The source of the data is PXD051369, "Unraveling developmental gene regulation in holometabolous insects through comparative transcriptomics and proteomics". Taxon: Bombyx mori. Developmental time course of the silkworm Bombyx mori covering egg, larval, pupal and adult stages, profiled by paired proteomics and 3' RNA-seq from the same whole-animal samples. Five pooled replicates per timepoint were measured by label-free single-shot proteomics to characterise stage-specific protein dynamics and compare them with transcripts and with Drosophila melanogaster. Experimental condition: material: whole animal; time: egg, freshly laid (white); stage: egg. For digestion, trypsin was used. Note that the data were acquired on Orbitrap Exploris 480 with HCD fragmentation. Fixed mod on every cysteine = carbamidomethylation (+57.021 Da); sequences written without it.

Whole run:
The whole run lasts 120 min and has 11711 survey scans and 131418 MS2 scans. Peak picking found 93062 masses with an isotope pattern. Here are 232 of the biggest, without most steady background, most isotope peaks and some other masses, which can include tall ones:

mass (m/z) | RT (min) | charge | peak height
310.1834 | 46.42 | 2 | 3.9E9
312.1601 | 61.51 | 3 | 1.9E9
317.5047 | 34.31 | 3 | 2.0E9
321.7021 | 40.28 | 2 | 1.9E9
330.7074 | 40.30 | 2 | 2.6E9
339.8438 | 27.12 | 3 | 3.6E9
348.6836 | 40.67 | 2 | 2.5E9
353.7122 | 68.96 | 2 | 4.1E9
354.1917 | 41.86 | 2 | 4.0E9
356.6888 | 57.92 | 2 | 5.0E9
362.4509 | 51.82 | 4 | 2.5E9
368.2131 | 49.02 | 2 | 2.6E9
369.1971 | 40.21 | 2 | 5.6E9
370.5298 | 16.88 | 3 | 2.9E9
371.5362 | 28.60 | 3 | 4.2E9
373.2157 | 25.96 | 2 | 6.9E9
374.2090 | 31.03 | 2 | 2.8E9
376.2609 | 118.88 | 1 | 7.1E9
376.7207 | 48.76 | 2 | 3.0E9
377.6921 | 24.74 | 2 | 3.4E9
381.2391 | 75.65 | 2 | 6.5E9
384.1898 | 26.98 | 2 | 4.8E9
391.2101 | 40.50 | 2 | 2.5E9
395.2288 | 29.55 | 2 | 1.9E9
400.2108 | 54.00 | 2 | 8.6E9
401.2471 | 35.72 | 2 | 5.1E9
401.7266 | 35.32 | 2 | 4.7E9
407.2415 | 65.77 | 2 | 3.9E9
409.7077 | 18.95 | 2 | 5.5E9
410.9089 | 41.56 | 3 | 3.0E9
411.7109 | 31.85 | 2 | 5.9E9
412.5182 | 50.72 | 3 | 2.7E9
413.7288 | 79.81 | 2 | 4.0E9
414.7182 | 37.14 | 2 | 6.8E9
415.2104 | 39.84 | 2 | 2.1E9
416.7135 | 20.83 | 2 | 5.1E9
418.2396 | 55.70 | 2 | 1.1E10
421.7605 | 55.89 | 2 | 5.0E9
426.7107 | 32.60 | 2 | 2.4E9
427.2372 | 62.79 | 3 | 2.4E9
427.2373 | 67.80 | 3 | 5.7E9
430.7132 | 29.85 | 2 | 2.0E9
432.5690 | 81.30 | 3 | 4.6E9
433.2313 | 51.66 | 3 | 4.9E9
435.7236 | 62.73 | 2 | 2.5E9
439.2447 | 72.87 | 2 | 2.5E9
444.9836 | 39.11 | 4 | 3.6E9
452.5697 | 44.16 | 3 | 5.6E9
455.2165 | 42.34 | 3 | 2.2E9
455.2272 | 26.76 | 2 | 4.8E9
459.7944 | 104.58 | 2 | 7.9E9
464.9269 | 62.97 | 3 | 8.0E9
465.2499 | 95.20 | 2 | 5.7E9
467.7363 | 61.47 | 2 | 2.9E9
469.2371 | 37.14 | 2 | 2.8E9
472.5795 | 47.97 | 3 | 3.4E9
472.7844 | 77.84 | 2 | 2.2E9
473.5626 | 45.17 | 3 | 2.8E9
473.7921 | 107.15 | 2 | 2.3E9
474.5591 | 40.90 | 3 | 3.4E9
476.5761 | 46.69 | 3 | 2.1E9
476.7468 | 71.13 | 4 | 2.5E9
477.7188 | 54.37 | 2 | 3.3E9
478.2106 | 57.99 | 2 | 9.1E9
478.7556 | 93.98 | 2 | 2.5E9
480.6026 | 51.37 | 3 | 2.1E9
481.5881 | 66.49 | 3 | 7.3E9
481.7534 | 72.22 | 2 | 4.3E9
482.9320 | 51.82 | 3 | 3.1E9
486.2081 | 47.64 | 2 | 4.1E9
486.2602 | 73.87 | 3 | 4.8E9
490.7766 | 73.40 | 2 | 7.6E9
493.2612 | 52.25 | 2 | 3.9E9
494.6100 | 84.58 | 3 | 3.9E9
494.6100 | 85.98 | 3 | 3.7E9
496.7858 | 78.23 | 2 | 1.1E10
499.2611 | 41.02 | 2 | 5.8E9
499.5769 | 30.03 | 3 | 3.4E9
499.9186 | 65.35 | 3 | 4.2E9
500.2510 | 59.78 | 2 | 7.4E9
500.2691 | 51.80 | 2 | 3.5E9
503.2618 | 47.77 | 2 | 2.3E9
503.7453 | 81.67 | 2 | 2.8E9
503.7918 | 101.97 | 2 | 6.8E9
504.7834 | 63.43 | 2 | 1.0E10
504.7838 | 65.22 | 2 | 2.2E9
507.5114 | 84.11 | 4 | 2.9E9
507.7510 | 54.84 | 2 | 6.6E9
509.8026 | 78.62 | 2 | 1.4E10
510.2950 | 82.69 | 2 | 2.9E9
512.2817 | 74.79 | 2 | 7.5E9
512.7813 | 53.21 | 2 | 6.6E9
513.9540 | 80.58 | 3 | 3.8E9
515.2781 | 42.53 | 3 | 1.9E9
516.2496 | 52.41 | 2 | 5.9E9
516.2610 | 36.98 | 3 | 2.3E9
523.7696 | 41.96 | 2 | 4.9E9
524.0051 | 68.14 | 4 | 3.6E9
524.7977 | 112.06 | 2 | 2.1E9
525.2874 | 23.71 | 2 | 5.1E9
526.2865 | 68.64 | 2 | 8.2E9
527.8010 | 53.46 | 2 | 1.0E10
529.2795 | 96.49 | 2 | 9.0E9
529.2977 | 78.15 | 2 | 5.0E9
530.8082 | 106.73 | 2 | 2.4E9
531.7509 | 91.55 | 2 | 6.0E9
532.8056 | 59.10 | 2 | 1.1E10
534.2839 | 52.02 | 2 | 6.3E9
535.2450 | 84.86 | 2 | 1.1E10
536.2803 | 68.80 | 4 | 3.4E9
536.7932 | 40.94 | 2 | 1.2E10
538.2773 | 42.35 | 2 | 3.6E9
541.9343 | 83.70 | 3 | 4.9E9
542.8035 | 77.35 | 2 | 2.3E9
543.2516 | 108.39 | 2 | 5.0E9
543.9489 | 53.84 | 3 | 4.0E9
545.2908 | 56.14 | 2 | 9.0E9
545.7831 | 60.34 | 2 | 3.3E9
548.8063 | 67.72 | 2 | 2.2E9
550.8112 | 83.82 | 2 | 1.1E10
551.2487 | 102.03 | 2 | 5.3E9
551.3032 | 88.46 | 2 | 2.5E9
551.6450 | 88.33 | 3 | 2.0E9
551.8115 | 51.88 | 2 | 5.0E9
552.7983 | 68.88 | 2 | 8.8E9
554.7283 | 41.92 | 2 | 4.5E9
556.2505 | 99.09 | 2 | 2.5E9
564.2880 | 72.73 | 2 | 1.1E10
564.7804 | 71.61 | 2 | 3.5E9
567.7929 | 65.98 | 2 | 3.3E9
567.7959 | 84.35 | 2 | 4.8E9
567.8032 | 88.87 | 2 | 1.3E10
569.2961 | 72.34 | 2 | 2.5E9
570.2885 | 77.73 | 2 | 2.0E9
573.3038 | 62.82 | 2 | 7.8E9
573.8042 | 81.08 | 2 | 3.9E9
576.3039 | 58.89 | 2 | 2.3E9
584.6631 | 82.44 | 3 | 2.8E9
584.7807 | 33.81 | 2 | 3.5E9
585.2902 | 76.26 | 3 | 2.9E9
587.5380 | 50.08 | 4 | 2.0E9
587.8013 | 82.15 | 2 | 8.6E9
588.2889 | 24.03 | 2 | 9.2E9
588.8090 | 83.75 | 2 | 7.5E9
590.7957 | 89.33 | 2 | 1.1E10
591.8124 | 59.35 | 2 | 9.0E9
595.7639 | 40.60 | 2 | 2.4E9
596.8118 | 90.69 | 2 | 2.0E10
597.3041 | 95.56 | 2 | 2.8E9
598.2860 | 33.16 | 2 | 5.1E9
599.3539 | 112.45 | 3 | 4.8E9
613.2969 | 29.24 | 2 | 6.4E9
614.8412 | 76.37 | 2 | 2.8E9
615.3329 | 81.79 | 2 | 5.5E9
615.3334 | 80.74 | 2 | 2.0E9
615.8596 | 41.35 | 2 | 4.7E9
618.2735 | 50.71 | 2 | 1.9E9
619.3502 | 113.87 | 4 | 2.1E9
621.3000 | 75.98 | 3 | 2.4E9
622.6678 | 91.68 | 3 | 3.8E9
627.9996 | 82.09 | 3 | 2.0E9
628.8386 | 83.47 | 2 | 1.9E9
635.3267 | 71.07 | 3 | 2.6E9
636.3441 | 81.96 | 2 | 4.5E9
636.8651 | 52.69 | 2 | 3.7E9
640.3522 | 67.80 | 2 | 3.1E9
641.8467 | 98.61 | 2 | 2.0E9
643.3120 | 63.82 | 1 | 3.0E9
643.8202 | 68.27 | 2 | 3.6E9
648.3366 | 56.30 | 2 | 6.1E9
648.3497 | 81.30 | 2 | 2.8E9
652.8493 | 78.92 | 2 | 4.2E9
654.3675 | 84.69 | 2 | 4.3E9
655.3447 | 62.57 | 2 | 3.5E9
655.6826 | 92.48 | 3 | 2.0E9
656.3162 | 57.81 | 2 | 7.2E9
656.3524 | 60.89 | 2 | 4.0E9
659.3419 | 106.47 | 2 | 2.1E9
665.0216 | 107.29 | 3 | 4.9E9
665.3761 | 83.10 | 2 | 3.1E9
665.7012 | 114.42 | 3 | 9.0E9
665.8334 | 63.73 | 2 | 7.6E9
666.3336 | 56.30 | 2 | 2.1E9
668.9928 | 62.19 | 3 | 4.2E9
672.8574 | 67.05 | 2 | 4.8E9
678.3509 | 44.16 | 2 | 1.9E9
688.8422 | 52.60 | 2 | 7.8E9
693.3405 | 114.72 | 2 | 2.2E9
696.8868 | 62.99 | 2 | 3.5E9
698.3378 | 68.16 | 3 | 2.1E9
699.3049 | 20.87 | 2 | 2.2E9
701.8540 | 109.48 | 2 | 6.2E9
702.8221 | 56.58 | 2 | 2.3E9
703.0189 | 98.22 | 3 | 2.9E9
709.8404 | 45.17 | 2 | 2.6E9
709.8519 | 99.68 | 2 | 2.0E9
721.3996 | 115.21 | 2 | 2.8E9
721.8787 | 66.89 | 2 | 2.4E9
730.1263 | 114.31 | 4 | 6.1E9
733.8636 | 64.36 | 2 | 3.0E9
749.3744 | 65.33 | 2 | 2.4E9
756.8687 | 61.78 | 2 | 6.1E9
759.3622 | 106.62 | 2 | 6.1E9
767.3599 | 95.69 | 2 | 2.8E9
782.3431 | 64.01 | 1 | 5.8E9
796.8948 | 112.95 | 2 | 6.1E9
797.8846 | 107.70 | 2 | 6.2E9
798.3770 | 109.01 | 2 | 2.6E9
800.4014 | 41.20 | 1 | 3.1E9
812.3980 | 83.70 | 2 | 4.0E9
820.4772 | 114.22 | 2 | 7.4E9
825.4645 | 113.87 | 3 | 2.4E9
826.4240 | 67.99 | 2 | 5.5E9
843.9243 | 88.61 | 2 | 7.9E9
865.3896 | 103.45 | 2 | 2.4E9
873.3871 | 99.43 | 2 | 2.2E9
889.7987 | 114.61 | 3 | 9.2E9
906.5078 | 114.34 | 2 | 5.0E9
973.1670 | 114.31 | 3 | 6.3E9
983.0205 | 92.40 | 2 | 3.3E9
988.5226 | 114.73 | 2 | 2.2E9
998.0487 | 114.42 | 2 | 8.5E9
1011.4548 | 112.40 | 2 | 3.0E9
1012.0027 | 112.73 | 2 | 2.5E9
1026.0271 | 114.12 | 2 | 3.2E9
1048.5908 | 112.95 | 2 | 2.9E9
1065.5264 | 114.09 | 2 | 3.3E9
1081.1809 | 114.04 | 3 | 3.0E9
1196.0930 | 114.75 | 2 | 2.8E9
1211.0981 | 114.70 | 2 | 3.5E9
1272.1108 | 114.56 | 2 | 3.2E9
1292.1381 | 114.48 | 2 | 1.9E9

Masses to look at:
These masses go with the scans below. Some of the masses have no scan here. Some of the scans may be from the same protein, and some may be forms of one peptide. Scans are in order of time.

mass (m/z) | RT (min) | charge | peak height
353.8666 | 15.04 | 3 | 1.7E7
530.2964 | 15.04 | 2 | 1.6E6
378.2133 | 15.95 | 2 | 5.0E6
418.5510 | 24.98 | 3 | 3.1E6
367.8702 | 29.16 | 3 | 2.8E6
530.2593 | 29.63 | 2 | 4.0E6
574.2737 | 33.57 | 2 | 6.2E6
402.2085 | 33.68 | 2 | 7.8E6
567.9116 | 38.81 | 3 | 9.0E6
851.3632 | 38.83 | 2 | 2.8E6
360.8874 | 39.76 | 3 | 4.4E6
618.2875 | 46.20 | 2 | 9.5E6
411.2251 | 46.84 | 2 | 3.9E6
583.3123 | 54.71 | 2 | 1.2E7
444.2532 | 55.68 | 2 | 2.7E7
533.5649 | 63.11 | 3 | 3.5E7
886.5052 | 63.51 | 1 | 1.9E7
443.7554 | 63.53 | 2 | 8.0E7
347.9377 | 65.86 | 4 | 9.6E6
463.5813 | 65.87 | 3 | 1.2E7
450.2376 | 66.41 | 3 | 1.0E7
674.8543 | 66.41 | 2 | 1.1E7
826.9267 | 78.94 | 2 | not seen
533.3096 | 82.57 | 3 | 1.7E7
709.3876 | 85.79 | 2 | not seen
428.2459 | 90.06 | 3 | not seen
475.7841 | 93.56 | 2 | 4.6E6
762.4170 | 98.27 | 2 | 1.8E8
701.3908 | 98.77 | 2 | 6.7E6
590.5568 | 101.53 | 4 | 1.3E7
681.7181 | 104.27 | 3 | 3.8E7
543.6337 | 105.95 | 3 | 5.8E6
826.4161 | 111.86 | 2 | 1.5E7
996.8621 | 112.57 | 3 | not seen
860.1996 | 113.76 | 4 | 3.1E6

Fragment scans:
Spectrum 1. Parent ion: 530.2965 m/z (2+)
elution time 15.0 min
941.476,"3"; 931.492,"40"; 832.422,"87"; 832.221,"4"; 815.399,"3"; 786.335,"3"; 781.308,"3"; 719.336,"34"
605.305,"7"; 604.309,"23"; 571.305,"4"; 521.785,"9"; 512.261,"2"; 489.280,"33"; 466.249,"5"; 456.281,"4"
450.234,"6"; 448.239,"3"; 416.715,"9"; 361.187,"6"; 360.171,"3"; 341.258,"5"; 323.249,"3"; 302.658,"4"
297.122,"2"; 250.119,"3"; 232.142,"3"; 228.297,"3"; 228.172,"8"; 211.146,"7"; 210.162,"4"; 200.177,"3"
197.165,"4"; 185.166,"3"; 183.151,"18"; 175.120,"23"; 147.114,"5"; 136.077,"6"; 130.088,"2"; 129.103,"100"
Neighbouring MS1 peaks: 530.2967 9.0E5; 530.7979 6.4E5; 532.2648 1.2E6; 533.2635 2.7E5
Top hit: KVIDDKGER
Match probability: 0.99
Protein: Heat shock protein hsp23.7 (Hsp23.7, Q5R1P4)
Labelled peaks: 175.120: y1; 200.177: a2; 210.162: b2-18; 211.146: b2-17; 228.172: b2; 302.658: y5^2; 323.249: b3-18; 341.258: b3; 360.171: y6^2; 361.187: y3; 416.715: y7^2; 456.281: b4; 466.249: y8^2; 489.280: y4; 521.785: parent-17^2; 604.309: y5; 719.336: y6; 815.399: y7-17; 832.422: y7; 931.492: y8

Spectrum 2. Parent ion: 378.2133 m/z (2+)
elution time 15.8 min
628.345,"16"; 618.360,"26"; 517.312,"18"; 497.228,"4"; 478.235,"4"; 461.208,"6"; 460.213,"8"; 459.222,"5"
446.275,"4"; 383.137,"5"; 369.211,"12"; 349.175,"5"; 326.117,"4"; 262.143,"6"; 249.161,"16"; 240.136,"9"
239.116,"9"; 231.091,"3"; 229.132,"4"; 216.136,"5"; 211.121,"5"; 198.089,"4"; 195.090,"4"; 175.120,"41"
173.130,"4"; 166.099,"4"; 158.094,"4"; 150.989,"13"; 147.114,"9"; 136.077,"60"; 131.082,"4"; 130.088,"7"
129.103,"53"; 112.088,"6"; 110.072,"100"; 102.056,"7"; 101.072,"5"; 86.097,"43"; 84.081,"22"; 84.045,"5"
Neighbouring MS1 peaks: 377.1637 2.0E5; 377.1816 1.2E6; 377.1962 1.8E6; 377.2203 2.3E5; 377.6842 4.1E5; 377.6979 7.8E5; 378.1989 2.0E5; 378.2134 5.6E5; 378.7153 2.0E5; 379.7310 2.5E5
Top hit: HTASLAR
Match probability: 0.75
Protein: Heat shock protein hsp23.7 (Hsp23.7, Q5R1P4), if the peptide is right
Labelled peaks: 86.097: immonium L/I; 110.072: immonium H; 112.088: immonium R-17; 158.094: y1-17; 175.120: y1; 211.121: a2; 229.132: y2-17; 239.116: b2; 369.211: parent-18^2; 446.275: y4; 517.312: y5; 618.360: y6

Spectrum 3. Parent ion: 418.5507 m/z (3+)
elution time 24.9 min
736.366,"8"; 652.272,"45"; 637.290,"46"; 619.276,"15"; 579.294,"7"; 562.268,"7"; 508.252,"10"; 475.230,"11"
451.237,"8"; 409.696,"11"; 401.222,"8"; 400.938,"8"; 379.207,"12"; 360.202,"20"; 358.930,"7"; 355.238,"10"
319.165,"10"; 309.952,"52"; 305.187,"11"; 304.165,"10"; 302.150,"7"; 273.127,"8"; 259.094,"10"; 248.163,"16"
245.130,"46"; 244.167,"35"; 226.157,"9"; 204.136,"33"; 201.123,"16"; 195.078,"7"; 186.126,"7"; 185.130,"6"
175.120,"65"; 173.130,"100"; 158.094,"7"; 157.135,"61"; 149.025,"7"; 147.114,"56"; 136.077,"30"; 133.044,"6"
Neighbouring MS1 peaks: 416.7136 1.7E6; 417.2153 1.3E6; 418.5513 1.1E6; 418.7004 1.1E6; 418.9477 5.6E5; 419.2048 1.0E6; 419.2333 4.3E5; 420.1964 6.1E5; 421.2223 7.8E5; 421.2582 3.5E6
Top hit: unknown

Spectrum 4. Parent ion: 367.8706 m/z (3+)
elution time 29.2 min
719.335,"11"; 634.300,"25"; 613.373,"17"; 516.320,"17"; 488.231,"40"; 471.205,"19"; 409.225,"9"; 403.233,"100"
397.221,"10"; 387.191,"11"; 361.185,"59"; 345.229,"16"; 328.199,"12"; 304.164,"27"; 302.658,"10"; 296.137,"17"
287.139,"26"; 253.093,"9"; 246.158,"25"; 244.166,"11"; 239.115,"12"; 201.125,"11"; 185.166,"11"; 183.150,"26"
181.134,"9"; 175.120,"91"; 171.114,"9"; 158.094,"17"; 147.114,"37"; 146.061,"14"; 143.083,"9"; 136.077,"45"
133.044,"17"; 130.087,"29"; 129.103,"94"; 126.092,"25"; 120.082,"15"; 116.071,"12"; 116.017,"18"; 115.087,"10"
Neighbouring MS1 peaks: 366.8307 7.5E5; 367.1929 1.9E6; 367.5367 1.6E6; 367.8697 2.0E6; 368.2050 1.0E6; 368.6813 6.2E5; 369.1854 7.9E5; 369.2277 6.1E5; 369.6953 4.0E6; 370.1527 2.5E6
Relative to scan 1, the neutral mass is about 42.01 Da heavier. Recurring here: scan 1's y1, y3, y5^2 and y6.
Top hit: (ac)-KVIDDKGER
Match probability: 0.50
Other contenders: KVIDDK(ac)GER (0.10); K(ac)VIDDKGER (0.05)
The fragments leave the site open.
Protein: Heat shock protein hsp23.7 (Hsp23.7, Q5R1P4), if the peptide is right
Labelled peaks (first sequence): 158.094: y1-17; 171.114: b1; 175.120: y1; 287.139: y2-17; 302.658: y5^2; 304.164: y2; 361.185: y3; 719.335: y6
Probably co-isolated: KAQCPIVER, 3+, precursor 367.53. Ions: 328.199: b3; 403.233: y3; 488.231: b4; 516.320: y4; 613.373: y5

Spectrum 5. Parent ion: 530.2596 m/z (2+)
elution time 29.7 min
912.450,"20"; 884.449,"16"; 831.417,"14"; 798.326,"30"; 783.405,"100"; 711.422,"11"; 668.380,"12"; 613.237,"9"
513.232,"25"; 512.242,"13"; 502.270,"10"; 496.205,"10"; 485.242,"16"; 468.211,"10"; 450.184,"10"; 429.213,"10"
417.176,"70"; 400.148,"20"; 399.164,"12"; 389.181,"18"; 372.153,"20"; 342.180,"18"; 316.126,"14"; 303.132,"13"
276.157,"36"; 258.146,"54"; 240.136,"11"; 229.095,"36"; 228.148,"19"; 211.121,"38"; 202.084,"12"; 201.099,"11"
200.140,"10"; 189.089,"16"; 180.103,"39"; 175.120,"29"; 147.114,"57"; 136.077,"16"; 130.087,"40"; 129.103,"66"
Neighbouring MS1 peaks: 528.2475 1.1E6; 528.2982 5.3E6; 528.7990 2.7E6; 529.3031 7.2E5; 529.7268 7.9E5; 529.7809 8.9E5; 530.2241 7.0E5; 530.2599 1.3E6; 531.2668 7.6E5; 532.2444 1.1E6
Top hit: no peptide assigned

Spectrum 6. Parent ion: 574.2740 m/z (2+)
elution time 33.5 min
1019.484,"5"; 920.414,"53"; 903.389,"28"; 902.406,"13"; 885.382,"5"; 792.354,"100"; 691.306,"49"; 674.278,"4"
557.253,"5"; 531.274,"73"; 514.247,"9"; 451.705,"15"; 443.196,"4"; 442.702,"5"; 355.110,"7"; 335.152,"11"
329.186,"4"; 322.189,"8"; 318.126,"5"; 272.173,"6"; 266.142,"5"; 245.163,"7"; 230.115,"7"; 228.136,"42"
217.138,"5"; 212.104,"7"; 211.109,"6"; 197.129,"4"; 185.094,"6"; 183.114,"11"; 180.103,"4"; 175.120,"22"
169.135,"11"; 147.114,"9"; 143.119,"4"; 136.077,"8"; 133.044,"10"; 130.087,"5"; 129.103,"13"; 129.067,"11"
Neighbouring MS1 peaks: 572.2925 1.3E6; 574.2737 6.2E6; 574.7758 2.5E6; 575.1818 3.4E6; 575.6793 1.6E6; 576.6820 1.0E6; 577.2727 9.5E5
Top hit: GAVQTCPVCR
Match probability: 0.99
Protein: DnaJ homolog subfamily A member 1 (692990, Q2F5I7)
Labelled peaks: 129.067: b2; 133.044: immonium C(cam); 169.135: int PV-28; 175.120: y1; 197.129: int PV; 212.104: int QT-18; 228.136: b3; 230.115: int QT; 318.126: y2-17; 329.186: int VQT; 335.152: y2; 451.705: y7-18^2; 514.247: y4-17; 531.274: y4; 674.278: y5-17; 691.306: y5; 792.354: y6; 902.406: y7-18; 903.389: y7-17; 920.414: y7; 1019.484: y8

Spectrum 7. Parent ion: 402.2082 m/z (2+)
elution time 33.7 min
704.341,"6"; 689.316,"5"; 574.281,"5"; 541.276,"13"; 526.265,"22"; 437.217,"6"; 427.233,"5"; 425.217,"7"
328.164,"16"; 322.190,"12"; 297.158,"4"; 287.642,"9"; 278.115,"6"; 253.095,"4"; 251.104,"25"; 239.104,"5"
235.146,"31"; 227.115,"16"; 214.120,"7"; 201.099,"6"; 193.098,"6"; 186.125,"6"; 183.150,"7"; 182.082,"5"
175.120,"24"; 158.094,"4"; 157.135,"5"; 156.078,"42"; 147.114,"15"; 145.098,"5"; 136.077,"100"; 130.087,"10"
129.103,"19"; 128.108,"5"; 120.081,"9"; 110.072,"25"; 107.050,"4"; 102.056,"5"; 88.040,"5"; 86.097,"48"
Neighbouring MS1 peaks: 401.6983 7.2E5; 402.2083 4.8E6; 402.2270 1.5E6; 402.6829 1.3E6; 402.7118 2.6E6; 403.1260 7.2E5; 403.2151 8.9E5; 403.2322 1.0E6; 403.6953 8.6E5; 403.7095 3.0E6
Top hit: VYNVTAH
Match probability: 0.99
Protein: Large ribosomal subunit protein eL21 (RpL21, Q5UAR8)
Labelled peaks: 110.072: immonium H; 136.077: immonium Y; 156.078: y1; 214.120: y4^2; 227.115: y2; 235.146: a2; 278.115: int YN; 328.164: y3; 427.233: y4; 541.276: y5; 704.341: y6

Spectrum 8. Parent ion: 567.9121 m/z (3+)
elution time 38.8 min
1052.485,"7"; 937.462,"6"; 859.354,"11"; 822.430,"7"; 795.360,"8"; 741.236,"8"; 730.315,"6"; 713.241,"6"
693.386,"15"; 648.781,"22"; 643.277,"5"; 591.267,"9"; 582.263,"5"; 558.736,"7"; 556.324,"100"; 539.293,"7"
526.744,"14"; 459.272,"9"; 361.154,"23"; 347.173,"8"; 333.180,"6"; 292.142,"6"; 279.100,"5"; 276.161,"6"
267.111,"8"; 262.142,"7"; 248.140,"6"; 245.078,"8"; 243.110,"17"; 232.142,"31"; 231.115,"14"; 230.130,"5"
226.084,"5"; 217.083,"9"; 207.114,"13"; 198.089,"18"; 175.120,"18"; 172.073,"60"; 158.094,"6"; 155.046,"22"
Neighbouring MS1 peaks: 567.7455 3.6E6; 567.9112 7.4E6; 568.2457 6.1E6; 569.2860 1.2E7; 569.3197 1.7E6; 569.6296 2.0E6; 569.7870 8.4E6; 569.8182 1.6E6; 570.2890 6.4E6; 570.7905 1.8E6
Top hit: GNAYDEDDEHPGLNR
Match probability: 0.99
Protein: DnaJ homolog subfamily A member 1 (692990, Q2F5I7)
Labelled peaks: 155.046: b2-17; 158.094: y1-17; 172.073: b2; 175.120: y1; 217.083: int DE-28; 226.084: b3-17; 243.110: b3; 245.078: int DE; 267.111: int EH; 279.100: int YD; 292.142: int HPG; 459.272: y4; 526.744: y9^2; 539.293: y5-17; 556.324: y5; 582.263: y10-18^2; 591.267: y10^2; 648.781: y11^2; 693.386: y6; 730.315: y12^2; 822.430: y7; 937.462: y8; 1052.485: y9

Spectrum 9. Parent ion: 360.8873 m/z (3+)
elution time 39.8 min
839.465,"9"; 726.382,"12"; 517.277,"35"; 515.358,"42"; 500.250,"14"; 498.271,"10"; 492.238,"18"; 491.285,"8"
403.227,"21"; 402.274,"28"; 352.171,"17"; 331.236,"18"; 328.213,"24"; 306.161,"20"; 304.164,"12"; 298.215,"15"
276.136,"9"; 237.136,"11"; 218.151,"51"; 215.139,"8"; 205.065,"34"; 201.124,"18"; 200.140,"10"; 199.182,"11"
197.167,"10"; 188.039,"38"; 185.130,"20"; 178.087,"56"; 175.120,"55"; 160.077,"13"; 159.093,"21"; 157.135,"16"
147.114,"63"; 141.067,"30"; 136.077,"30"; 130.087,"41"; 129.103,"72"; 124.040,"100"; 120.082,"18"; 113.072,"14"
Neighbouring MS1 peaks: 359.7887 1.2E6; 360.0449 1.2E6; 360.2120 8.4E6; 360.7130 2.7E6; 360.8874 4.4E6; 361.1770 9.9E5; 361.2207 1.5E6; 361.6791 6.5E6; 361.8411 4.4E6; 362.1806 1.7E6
Top hit: KILEVHVDK
Match probability: 0.90
Protein: DnaJ homolog subfamily A member 1 (692990, Q2F5I7)
Labelled peaks: 129.103: y1-18; 130.087: y1-17; 147.114: y1; 498.271: y4; 726.382: y6; 839.465: y7

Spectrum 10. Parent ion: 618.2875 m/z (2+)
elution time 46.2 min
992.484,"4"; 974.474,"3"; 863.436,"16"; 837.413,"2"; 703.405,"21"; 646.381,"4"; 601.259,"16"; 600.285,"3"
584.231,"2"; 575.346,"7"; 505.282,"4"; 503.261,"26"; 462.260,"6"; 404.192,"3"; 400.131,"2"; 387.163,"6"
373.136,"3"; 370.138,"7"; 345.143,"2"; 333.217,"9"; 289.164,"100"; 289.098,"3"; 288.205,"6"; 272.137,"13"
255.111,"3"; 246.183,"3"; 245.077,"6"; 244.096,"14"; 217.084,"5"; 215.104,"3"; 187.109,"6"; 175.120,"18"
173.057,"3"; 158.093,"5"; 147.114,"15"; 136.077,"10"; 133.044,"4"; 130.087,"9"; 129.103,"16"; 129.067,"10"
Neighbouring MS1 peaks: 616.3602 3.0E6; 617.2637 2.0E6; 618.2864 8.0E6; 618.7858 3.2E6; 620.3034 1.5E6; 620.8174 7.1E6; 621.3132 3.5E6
Top hit: AGDECGALESVK
Match probability: 0.99
Protein: Glycine cleavage system H protein (101737703, A0A8R2QUX3)
Labelled peaks: 129.067: b2; 129.103: y1-18; 130.087: y1-17; 133.044: immonium C(cam); 147.114: y1; 244.096: b3; 246.183: y2; 289.098: int CGA; 333.217: y3; 345.143: a4; 373.136: b4; 462.260: y4; 575.346: y5; 646.381: y6; 703.405: y7; 863.436: y8; 974.474: y9-18; 992.484: y9

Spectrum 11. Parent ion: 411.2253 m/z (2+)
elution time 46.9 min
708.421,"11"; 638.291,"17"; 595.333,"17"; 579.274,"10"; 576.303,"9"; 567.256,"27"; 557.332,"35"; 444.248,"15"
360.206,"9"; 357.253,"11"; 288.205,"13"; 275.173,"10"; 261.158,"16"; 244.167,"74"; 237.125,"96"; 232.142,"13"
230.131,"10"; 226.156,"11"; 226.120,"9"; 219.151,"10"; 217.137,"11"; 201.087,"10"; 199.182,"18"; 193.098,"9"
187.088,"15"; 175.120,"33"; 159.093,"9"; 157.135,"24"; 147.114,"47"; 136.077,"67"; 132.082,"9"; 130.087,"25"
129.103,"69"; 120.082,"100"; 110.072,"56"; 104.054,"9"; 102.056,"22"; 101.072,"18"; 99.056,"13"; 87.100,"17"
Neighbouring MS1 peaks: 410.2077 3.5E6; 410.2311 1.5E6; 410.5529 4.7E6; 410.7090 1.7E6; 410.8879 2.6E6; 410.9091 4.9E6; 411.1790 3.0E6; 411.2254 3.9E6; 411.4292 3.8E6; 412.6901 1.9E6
Top hit: TYAELPK
Match probability: 0.98
Protein: Inosine triphosphate pyrophosphatase (733043, Q1HPH5)
Labelled peaks: 102.056: immonium E; 129.103: y1-18; 130.087: y1-17; 136.077: immonium Y; 147.114: y1; 226.156: y2-18; 237.125: a2; 244.167: y2; 357.253: y3; 557.332: y5

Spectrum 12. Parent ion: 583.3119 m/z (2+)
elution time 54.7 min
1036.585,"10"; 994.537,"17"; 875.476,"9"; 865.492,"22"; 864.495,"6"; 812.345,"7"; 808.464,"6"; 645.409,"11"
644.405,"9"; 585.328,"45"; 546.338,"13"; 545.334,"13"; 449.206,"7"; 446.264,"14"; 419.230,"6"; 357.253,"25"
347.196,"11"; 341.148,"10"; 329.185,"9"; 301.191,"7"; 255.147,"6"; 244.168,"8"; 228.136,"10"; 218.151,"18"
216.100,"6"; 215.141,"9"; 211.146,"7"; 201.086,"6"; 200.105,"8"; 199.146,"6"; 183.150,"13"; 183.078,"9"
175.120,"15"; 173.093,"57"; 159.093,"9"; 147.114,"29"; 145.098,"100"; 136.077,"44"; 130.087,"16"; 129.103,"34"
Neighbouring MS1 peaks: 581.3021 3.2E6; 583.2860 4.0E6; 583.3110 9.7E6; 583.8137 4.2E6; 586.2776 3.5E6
Top hit: TAEGYVVVEAK
Match probability: 0.99
Protein: Heat shock protein hsp23.7 (Hsp23.7, Q5R1P4)
Labelled peaks: 129.103: y1-18; 130.087: y1-17; 136.077: immonium Y; 145.098: a2; 147.114: y1; 173.093: b2; 199.146: int VV; 218.151: y2; 329.185: y3-18; 341.148: b4-18; 347.196: y3; 419.230: int GYVV; 446.264: y4; 449.206: int EGYV; 545.334: y5; 644.405: y6; 864.495: y8

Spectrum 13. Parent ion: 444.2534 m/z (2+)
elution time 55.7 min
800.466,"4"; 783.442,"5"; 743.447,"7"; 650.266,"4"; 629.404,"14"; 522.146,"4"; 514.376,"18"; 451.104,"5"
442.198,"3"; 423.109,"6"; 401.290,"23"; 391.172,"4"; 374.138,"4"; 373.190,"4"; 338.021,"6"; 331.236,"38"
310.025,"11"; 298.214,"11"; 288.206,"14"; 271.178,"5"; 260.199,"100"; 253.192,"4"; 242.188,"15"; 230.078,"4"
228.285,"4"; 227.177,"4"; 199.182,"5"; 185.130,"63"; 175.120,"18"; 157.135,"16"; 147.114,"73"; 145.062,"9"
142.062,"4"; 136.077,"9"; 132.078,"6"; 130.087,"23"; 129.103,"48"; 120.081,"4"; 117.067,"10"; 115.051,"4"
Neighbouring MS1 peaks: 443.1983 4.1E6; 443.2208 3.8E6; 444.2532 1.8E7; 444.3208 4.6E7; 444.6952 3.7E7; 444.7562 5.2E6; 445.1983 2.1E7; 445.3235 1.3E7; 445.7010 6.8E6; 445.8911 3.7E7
Top hit: SGNDLILR
Match probability: 0.99
Protein: DnaJ homolog subfamily A member 1 (692990, Q2F5I7)
Labelled peaks: 117.067: a2; 145.062: b2; 175.120: y1; 271.178: y2-17; 288.206: y2; 374.138: b4; 401.290: y3; 514.376: y4; 629.404: y5; 743.447: y6; 783.442: y7-17; 800.466: y7

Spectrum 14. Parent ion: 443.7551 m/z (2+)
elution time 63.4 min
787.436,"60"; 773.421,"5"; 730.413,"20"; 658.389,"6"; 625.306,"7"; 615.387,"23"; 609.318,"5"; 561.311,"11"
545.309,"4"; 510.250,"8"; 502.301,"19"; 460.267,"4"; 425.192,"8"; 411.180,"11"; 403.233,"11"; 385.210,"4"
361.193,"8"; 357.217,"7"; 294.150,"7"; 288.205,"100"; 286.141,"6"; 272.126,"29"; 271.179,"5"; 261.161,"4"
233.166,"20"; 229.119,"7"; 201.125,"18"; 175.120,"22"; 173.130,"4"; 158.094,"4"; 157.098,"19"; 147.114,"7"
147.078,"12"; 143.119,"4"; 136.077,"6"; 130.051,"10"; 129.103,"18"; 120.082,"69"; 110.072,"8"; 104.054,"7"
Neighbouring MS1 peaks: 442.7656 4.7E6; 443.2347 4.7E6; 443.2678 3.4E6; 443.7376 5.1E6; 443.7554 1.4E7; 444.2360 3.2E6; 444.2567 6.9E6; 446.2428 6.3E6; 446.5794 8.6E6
Top hit: VGDIVDIR
Match probability: 0.99
Protein: Large ribosomal subunit protein eL21 (RpL21, Q5UAR8)
Labelled peaks: 129.103: a2; 157.098: b2; 158.094: y1-17; 175.120: y1; 201.125: int DI-28; 229.119: int DI; 271.179: y2-17; 272.126: b3; 286.141: int GDI; 288.205: y2; 357.217: a4; 385.210: b4; 403.233: y3; 502.301: y4; 615.387: y5; 730.413: y6; 787.436: y7

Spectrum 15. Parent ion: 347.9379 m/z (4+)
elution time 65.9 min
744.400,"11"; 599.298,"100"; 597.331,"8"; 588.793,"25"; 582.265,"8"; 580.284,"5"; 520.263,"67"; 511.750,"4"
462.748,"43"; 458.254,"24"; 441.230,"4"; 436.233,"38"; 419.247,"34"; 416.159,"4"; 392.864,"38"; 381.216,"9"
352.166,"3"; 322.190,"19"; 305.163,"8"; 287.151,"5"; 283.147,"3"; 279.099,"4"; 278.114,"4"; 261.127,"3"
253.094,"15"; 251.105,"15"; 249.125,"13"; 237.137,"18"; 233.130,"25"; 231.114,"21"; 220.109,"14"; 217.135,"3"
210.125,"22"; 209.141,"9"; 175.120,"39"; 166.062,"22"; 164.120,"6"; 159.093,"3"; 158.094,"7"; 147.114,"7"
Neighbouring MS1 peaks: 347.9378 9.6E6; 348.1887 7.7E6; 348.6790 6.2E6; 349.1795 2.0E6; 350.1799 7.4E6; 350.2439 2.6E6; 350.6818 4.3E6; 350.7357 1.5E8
Top hit: IVHDYFRPWR
Match probability: 0.99
Protein: Heat shock protein hsp23.7 (Hsp23.7, Q5R1P4)
Labelled peaks: 158.094: y1-17; 159.093: immonium W; 175.120: y1; 209.141: int VH-28; 233.130: b4^2; 237.137: int VH; 251.105: int DY-28; 253.094: int HD; 279.099: int DY; 352.166: int VHD; 381.216: y5^2; 392.864: y8^3; 416.159: int HDY; 441.230: y3-17; 458.254: y3; 462.748: y6^2; 511.750: y7-17^2; 520.263: y7^2; 580.284: y8-17^2; 588.793: y8^2; 597.331: y4-17; 599.298: b9-17^2; 744.400: y5-17

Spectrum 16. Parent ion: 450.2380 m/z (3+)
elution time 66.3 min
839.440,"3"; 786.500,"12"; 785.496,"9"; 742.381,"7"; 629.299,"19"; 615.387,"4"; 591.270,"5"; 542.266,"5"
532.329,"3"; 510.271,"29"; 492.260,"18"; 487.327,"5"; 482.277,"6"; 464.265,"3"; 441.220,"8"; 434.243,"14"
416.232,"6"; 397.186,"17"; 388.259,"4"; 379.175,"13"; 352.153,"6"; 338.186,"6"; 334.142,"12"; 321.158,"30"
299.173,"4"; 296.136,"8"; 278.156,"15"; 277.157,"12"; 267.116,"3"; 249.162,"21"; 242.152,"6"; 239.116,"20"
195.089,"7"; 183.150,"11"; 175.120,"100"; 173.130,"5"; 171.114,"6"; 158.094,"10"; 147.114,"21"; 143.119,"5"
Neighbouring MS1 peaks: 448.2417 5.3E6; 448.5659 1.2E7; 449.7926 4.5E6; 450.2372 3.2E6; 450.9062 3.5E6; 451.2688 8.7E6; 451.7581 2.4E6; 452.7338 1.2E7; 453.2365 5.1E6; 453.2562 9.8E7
Top hit: THGTIPLSTYMK
Match probability: 0.99
Protein: Large ribosomal subunit protein eL21 (RpL21, Q5UAR8)
Labelled peaks: 147.114: y1; 239.116: b2; 278.156: y2; 296.136: b3; 334.142: int STY-18; 352.153: int STY; 379.175: b4-18; 397.186: b4; 441.220: y3; 482.277: a5; 492.260: b5-18; 510.271: b5; 542.266: y4; 629.299: y5; 742.381: y6; 839.440: y7
Probably co-isolated: IGLQVAAVK, 2+, precursor 449.79. Ions: 171.114: b2; 388.259: y4; 487.327: y5; 615.387: y6; 785.496: y8

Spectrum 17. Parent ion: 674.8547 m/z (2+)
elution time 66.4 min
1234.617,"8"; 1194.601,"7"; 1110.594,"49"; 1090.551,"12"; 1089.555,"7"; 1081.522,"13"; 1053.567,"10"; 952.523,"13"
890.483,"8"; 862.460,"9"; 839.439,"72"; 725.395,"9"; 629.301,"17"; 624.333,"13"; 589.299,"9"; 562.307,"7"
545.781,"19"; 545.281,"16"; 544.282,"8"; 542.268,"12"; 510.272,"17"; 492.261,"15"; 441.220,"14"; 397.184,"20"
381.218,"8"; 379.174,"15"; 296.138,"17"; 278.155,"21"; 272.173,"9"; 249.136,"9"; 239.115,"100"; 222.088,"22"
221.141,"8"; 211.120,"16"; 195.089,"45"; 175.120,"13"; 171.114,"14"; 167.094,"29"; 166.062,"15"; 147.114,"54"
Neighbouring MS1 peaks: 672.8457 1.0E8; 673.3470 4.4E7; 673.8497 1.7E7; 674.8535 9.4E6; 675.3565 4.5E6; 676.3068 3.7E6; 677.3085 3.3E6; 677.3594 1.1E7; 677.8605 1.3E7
Same neutral mass as scan 16, in a different charge state and at about the same time. Recurring here: that scan's b4, b5, y1, y2, y3, y4, y5 and y7.
Top hit: THGTIPLSTYMK
Match probability: 0.99
Protein: Large ribosomal subunit protein eL21 (RpL21, Q5UAR8)
Labelled peaks: 147.114: y1; 167.094: int HG-28; 195.089: int HG; 211.120: a2; 239.115: b2; 278.155: y2; 296.138: b3; 379.174: b4-18; 397.184: b4; 441.220: y3; 492.261: b5-18; 510.272: b5; 542.268: y4; 624.333: y11^2; 629.301: y5; 839.439: y7; 890.483: b9-18; 952.523: y8; 1053.567: y9; 1110.594: y10

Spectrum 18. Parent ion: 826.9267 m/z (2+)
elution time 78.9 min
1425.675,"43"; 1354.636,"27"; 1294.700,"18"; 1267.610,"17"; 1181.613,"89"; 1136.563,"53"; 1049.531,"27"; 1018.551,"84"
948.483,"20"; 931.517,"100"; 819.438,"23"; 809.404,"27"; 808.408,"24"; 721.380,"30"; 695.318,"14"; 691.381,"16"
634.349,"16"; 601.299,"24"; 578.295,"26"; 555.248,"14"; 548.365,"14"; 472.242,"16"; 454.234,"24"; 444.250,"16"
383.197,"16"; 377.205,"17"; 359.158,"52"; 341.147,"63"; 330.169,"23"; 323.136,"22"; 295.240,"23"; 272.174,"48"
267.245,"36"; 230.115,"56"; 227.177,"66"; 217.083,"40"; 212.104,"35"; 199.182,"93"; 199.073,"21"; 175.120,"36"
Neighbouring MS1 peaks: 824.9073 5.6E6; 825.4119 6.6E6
Top hit: AASEIYSPLSGTVTEK
Match probability: 0.99
Protein: Glycine cleavage system H protein (101737703, A0A8R2QUX3)
Labelled peaks: 199.073: int SE-18; 212.104: b3-18; 217.083: int SE; 230.115: b3; 330.169: int SEI; 341.147: b4-18; 359.158: b4; 377.205: y3; 444.250: a5; 454.234: b5-18; 472.242: b5; 634.349: y6; 721.380: y7; 931.517: y9; 1018.551: y10; 1181.613: y11; 1294.700: y12

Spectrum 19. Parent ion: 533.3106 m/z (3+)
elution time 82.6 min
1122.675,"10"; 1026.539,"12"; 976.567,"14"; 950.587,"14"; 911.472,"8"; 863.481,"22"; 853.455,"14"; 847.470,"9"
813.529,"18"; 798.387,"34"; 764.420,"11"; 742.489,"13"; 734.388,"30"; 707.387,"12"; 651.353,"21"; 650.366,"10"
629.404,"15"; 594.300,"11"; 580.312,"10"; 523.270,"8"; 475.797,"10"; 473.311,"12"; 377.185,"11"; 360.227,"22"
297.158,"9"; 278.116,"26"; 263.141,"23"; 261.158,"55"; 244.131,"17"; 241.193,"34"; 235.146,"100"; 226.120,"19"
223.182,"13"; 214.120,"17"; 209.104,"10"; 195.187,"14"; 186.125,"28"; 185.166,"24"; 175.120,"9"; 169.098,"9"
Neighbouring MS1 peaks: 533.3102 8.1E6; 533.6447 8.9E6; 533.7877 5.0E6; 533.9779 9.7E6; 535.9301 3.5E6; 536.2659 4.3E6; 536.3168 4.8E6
Top hit: VYNVTAHALGVIVNK
Match probability: 0.99
Protein: Large ribosomal subunit protein eL21 (RpL21, Q5UAR8)
Labelled peaks: 186.125: int NV-28; 209.104: int AH; 214.120: int NV; 235.146: a2; 244.131: y2-17; 261.158: y2; 263.141: b2; 278.116: int YN; 360.227: y3; 377.185: b3; 473.311: y4; 475.797: y9^2; 629.404: y6; 742.489: y7; 813.529: y8; 950.587: y9; 1026.539: b10; 1122.675: y11

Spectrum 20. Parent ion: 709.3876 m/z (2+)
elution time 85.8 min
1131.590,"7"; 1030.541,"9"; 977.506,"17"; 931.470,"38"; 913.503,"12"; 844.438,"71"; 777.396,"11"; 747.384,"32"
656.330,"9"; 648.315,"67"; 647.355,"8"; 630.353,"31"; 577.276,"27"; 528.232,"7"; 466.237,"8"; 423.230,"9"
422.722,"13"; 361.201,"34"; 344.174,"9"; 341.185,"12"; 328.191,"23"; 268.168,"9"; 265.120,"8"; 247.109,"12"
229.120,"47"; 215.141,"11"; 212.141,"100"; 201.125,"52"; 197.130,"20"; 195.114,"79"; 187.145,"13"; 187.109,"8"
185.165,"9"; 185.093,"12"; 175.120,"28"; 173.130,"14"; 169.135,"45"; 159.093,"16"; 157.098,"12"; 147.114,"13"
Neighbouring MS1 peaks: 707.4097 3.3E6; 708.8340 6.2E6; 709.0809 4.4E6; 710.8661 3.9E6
Top hit: DIVITVM(ox)PGEVTK
Match probability: 0.99
Protein: DnaJ homolog subfamily A member 1 (692990, Q2F5I7)
Labelled peaks: 147.114: y1; 201.125: a2; 229.120: b2; 328.191: b3; 630.353: y6; 777.396: y7; 913.503: y9-64; 977.506: y9

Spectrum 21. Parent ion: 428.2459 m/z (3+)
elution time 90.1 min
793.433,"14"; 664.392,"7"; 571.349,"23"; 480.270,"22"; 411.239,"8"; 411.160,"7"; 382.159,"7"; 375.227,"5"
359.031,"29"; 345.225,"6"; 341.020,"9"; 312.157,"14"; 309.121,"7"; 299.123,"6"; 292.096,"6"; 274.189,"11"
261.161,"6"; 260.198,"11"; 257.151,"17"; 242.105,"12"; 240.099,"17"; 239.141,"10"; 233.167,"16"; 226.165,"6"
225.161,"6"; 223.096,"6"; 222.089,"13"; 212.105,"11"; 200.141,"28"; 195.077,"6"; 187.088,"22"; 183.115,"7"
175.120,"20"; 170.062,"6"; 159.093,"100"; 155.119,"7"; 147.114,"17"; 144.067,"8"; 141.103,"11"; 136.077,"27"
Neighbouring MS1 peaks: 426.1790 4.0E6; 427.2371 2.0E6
Top hit: NIFLEALPHAR selected as M+2
Match probability: 0.70
Protein: Vitellogenin domain-containing protein (A0A8R2AMY0), if the peptide is right
Labelled peaks: 175.120: y1; 200.141: a2; 480.270: y4; 664.392: y6; 793.433: y7

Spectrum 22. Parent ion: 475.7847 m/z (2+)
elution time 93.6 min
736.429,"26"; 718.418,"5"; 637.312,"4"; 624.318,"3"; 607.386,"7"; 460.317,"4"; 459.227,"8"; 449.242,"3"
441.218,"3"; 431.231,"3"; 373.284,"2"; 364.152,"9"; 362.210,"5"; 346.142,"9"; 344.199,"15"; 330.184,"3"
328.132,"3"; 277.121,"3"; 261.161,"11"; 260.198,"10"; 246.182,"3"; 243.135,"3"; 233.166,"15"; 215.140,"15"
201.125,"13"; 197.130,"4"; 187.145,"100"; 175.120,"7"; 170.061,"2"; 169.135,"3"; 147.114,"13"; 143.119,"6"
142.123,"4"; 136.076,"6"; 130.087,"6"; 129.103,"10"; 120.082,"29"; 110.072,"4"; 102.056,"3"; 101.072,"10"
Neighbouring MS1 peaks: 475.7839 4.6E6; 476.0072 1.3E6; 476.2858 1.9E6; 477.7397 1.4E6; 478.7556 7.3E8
Top hit: TIEFSLIK
Match probability: 0.99
Protein: Vitellogenin domain-containing protein (A0A8R2AMY0)
Labelled peaks: 102.056: immonium E; 120.082: immonium F; 129.103: y1-18; 130.087: y1-17; 147.114: y1; 187.145: a2; 197.130: b2-18; 201.125: int SL; 215.140: b2; 243.135: int IE; 260.198: y2; 277.121: int EF; 346.142: int EFS-18; 364.152: int EFS; 373.284: y3; 460.317: y4; 607.386: y5; 718.418: y6-18; 736.429: y6

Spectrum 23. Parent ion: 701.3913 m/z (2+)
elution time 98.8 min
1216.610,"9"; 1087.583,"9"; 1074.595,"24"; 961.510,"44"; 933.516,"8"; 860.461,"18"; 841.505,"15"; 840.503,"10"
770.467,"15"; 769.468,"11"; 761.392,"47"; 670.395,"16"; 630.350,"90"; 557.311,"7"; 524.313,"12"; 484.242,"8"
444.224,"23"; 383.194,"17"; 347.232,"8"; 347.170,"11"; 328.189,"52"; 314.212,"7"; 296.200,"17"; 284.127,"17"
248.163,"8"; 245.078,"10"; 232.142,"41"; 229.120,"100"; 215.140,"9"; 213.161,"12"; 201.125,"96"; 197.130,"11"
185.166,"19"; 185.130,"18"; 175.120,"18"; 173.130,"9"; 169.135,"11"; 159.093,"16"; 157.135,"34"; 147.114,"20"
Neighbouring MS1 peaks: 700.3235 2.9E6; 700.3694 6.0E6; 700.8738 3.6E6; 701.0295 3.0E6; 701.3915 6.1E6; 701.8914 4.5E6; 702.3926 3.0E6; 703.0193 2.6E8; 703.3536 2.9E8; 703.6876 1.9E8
Relative to scan 20, this peptide measures about 15.99 Da lighter. Recurring here: scan 20's b2, b3, y1 and y6. Moved by the same mass: scan 20's y7 to 761.392, y9 to 961.510.
Top hit: DIVITVMPGEVTK
Match probability: 0.99
Protein: DnaJ homolog subfamily A member 1 (692990, Q2F5I7)
Labelled peaks: 147.114: y1; 185.166: int IV-28; 197.130: int IT-18; 201.125: a2; 213.161: int IV; 215.140: int IT; 229.120: b2; 248.163: y2; 284.127: int PGE; 296.200: int VIT-18; 314.212: int VIT; 328.189: b3; 347.232: y3; 383.194: int PGEV; 484.242: int PGEVT; 524.313: b5-18; 630.350: y6; 761.392: y7; 860.461: y8; 961.510: y9; 1074.595: y10

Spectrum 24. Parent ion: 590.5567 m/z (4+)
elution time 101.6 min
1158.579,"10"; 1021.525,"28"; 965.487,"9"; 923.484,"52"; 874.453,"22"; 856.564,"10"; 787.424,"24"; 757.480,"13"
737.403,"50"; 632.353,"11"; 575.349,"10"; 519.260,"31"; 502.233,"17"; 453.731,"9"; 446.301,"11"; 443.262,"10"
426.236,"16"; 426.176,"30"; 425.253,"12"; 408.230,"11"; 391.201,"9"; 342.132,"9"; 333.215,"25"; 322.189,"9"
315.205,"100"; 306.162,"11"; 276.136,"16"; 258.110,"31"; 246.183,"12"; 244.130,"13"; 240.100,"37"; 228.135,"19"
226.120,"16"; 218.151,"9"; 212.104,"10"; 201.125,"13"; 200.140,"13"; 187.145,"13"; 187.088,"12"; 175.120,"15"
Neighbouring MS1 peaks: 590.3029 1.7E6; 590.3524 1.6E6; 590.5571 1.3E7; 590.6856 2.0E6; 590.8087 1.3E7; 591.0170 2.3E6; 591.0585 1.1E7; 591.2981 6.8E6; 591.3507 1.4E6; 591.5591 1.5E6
Top hit: DKFQINLDVQHFSPDEISVK
Match probability: 0.99
Protein: Heat shock protein hsp23.7 (Hsp23.7, Q5R1P4)
Labelled peaks: 200.140: int IN-28; 201.125: int IS; 226.120: b2-18; 228.135: int IN; 244.130: b2; 246.183: y2; 276.136: int FQ; 315.205: y3-18; 333.215: y3; 342.132: int PDE; 391.201: b3; 446.301: y4; 502.233: b4-17; 519.260: b4; 575.349: y5; 787.424: y7; 874.453: y8; 1021.525: y9; 1158.579: y10

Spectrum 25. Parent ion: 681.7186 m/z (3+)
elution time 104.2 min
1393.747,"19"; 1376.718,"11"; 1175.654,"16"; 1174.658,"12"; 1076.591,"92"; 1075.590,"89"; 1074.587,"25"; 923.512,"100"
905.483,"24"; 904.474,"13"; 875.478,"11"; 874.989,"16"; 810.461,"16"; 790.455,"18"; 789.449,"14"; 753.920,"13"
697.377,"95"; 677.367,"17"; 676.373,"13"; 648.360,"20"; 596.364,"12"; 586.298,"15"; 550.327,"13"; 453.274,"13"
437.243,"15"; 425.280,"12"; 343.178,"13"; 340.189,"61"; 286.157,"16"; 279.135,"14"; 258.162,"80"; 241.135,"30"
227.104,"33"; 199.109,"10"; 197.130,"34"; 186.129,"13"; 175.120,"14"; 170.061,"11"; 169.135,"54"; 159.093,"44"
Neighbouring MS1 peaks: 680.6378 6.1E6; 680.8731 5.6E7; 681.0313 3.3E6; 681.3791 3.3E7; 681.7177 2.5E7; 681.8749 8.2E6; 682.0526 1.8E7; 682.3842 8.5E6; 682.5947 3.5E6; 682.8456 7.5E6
Top hit: VPPELIPALENCLPARPR selected as M+1
Match probability: 0.90
Protein: DnaJ homolog subfamily A member 1 (692990, Q2F5I7)
Labelled peaks: 169.135: a2; 175.120: y1; 197.130: b2; 340.189: int PEL; 437.243: int PPEL; 453.274: int PELI; 550.327: int PPELI; 596.364: y5; 648.360: y17^3; 697.377: y12^2; 753.920: y13^2; 810.461: y14^2; 874.989: y15^2; 923.512: y16^2; 1376.718: y12-17; 1393.747: y12

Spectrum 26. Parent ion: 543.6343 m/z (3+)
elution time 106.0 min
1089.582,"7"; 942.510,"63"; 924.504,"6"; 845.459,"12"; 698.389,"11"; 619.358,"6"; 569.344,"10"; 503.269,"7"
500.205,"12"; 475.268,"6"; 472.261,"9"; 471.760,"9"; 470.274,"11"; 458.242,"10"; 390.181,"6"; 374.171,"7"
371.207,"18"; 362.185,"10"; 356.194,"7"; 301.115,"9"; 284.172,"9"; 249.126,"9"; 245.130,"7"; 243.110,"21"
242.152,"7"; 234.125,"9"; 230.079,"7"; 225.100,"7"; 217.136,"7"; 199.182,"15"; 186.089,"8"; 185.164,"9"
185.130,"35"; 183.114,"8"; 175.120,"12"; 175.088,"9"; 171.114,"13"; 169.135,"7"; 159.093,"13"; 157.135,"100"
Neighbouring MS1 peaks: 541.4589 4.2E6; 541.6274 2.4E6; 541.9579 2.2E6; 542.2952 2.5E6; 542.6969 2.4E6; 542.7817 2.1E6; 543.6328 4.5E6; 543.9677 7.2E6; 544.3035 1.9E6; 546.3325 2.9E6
Top hit: AILGANFPFEVVSHK
Match probability: 0.99
Protein: Inosine triphosphate pyrophosphatase (733043, Q1HPH5)
Labelled peaks: 157.135: a2; 171.114: int LG; 185.130: b2; 186.089: int AN; 217.136: int FP-28; 225.100: int SH; 242.152: int LGA; 243.110: int GAN; 245.130: int FP; 284.172: y2; 356.194: int LGAN; 371.207: y3; 374.171: int PFE; 390.181: int GANF; 470.274: y4; 471.760: y8^2; 472.261: y8^2 13C; 569.344: y5; 698.389: y6; 845.459: y7; 924.504: y8-18; 942.510: y8; 1089.582: y9

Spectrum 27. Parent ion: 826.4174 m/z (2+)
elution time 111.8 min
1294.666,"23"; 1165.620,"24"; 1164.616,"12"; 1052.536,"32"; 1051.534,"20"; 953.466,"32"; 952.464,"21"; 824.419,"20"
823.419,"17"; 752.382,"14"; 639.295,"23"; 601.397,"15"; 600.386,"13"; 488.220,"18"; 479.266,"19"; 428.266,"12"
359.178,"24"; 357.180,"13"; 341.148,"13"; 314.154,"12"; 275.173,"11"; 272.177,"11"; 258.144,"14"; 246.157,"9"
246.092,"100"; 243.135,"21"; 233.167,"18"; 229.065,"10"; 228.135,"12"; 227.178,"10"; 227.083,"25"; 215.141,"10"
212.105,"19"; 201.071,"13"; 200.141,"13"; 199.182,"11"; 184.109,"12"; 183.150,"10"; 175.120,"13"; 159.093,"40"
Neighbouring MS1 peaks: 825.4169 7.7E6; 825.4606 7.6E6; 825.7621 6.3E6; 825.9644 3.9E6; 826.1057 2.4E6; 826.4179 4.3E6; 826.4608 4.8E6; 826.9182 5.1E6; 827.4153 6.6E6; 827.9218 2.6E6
Top hit: MNIELVEALCGFQK
Match probability: 0.99
Protein: DnaJ homolog subfamily A member 1 (692990, Q2F5I7)
Labelled peaks: 229.065: b2-17; 246.092: b2; 258.144: y2-17; 275.173: y2; 357.180: int NIE; 359.178: b3; 479.266: y4; 488.220: b4; 639.295: y5; 752.382: y6; 823.419: y7; 952.464: y8; 1051.534: y9; 1164.616: y10

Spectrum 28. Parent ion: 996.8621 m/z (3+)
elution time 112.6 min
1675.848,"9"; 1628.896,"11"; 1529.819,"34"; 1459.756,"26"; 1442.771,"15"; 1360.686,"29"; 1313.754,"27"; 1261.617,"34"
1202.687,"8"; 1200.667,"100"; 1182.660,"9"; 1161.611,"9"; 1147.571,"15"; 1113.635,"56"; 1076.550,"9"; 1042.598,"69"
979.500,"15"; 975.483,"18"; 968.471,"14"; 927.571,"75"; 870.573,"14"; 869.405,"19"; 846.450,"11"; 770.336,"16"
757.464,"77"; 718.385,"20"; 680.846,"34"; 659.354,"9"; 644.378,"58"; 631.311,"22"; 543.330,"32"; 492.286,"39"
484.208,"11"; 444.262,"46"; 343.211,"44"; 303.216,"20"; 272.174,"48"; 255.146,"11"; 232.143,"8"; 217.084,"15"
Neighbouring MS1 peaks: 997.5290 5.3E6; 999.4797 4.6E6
Top hit: KYSLPEGAETANVVSELSADGILTVTAPR
Match probability: 0.99
Protein: Heat shock protein hsp23.7 (Hsp23.7, Q5R1P4)
Labelled peaks: 217.084: int SE; 255.146: y2-17; 272.174: y2; 343.211: y3; 444.262: y4; 484.208: int PEGAE; 492.286: b4; 543.330: y5; 631.311: b12^2; 644.378: y6; 680.846: b13^2; 718.385: b6; 757.464: y7; 846.450: b8; 927.571: y9; 975.483: b9; 1042.598: y10; 1113.635: y11; 1147.571: b11; 1182.660: y12-18; 1200.667: y12; 1261.617: b12; 1313.754: y13; 1360.686: b13; 1459.756: b14; 1529.819: y15; 1628.896: y16

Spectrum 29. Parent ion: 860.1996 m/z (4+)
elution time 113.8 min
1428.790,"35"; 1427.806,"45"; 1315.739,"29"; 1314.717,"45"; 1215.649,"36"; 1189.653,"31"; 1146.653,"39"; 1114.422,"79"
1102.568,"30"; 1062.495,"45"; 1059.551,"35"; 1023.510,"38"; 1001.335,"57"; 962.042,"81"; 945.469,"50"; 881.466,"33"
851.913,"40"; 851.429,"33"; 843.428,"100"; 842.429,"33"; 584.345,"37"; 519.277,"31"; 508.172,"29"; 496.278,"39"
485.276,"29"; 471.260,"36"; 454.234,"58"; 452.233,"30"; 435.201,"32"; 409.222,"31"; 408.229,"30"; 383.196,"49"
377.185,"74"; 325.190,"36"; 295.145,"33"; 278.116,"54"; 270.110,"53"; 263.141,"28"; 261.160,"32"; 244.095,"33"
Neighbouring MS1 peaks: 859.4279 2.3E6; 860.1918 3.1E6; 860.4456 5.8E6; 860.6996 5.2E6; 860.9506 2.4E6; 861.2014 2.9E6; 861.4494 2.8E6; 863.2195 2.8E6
Top hit: IVFSGEGDQEPNLEPGDLIIVLDEKEHGIFK
Match probability: 0.60
Protein: DnaJ homolog subfamily A member 1 (692990, Q2F5I7), if the peptide is right
Labelled peaks: 962.042: y17^2; 1062.495: b10; 1102.568: y9; 1215.649: y10; 1314.717: y11; 1427.806: y12

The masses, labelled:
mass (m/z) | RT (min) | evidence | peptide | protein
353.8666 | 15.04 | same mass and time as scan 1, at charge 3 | KVIDDKGER | Hsp23.7
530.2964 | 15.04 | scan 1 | KVIDDKGER | Hsp23.7
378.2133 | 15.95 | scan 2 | HTASLAR (uncertain) | Hsp23.7, if the peptide is right
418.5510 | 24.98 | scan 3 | no label | -
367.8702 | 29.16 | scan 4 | (ac)-KVIDDKGER (uncertain) | Hsp23.7, if the peptide is right
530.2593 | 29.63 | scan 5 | no label | -
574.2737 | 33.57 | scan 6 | GAVQTCPVCR | DnaJ homolog subfamily A member 1 (Q2F5I7)
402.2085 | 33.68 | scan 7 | VYNVTAH | RpL21
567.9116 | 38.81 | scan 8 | GNAYDEDDEHPGLNR | DnaJ homolog subfamily A member 1 (Q2F5I7)
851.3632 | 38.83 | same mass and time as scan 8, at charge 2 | GNAYDEDDEHPGLNR | DnaJ homolog subfamily A member 1 (Q2F5I7)
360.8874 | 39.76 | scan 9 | KILEVHVDK | DnaJ homolog subfamily A member 1 (Q2F5I7)
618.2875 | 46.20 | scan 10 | AGDECGALESVK | Glycine cleavage system H protein (A0A8R2QUX3)
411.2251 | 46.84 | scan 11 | TYAELPK | Inosine triphosphate pyrophosphatase (Q1HPH5)
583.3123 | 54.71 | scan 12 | TAEGYVVVEAK | Hsp23.7
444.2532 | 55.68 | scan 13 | SGNDLILR | DnaJ homolog subfamily A member 1 (Q2F5I7)
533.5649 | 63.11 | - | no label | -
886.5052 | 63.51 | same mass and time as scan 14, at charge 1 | VGDIVDIR | RpL21
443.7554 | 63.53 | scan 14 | VGDIVDIR | RpL21
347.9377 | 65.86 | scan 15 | IVHDYFRPWR | Hsp23.7
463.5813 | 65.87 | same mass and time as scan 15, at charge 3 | IVHDYFRPWR | Hsp23.7
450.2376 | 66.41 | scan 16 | THGTIPLSTYMK | RpL21
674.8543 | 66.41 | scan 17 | THGTIPLSTYMK | RpL21
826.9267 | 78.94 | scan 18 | AASEIYSPLSGTVTEK | Glycine cleavage system H protein (A0A8R2QUX3)
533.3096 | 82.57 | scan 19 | VYNVTAHALGVIVNK | RpL21
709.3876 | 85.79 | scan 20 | DIVITVM(ox)PGEVTK | DnaJ homolog subfamily A member 1 (Q2F5I7)
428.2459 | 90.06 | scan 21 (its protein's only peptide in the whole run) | NIFLEALPHAR selected as M+2 (uncertain) | Vitellogenin domain-containing protein (A0A8R2AMY0), if the peptide is right (rests on one peptide)
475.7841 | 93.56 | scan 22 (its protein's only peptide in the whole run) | TIEFSLIK | Vitellogenin domain-containing protein (A0A8R2AMY0) (rests on one peptide)
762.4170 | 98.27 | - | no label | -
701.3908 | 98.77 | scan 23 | DIVITVMPGEVTK | DnaJ homolog subfamily A member 1 (Q2F5I7)
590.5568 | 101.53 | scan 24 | DKFQINLDVQHFSPDEISVK | Hsp23.7
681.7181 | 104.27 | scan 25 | VPPELIPALENCLPARPR selected as M+1 | DnaJ homolog subfamily A member 1 (Q2F5I7)
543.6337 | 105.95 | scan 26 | AILGANFPFEVVSHK | Inosine triphosphate pyrophosphatase (Q1HPH5)
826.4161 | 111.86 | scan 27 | MNIELVEALCGFQK | DnaJ homolog subfamily A member 1 (Q2F5I7)
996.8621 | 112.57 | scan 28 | KYSLPEGAETANVVSELSADGILTVTAPR | Hsp23.7
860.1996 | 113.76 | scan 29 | IVFSGEGDQEPNLEPGDLIIVLDEKEHGIFK (uncertain) | DnaJ homolog subfamily A member 1 (Q2F5I7), if the peptide is right

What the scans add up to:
- Scans 1, 12, 15, 24 and 28: 5 peptides of Heat shock protein hsp23.7 (Hsp23.7, Q5R1P4). These scans cover residues 61-70, 88-118 and 136-173 of its 209 residues. Scans 2 and 4 may belong here too.
- Scans 6, 8, 9, 13, 20, 23, 25 and 27: 7 peptides of DnaJ homolog subfamily A member 1 (692990, Q2F5I7). These scans cover residues 149-158, 210-218, 258-279, 288-300, 336-353 and 381-395 of its 401 residues. Scan 29 may belong here too.
- Scans 7, 14, 16, 17 and 19: 4 peptides of Large ribosomal subunit protein eL21 (RpL21, Q5UAR8). These scans cover residues 21-32, 36-43 and 64-78 of its 159 residues.
- Scans 10 and 18: 2 peptides of Glycine cleavage system H protein (101737703, A0A8R2QUX3). These scans cover residues 87-114 of its 167 residues.
- Scans 11 and 26: 2 peptides of Inosine triphosphate pyrophosphatase (733043, Q1HPH5). These scans cover residues 21-35 and 158-164 of its 190 residues.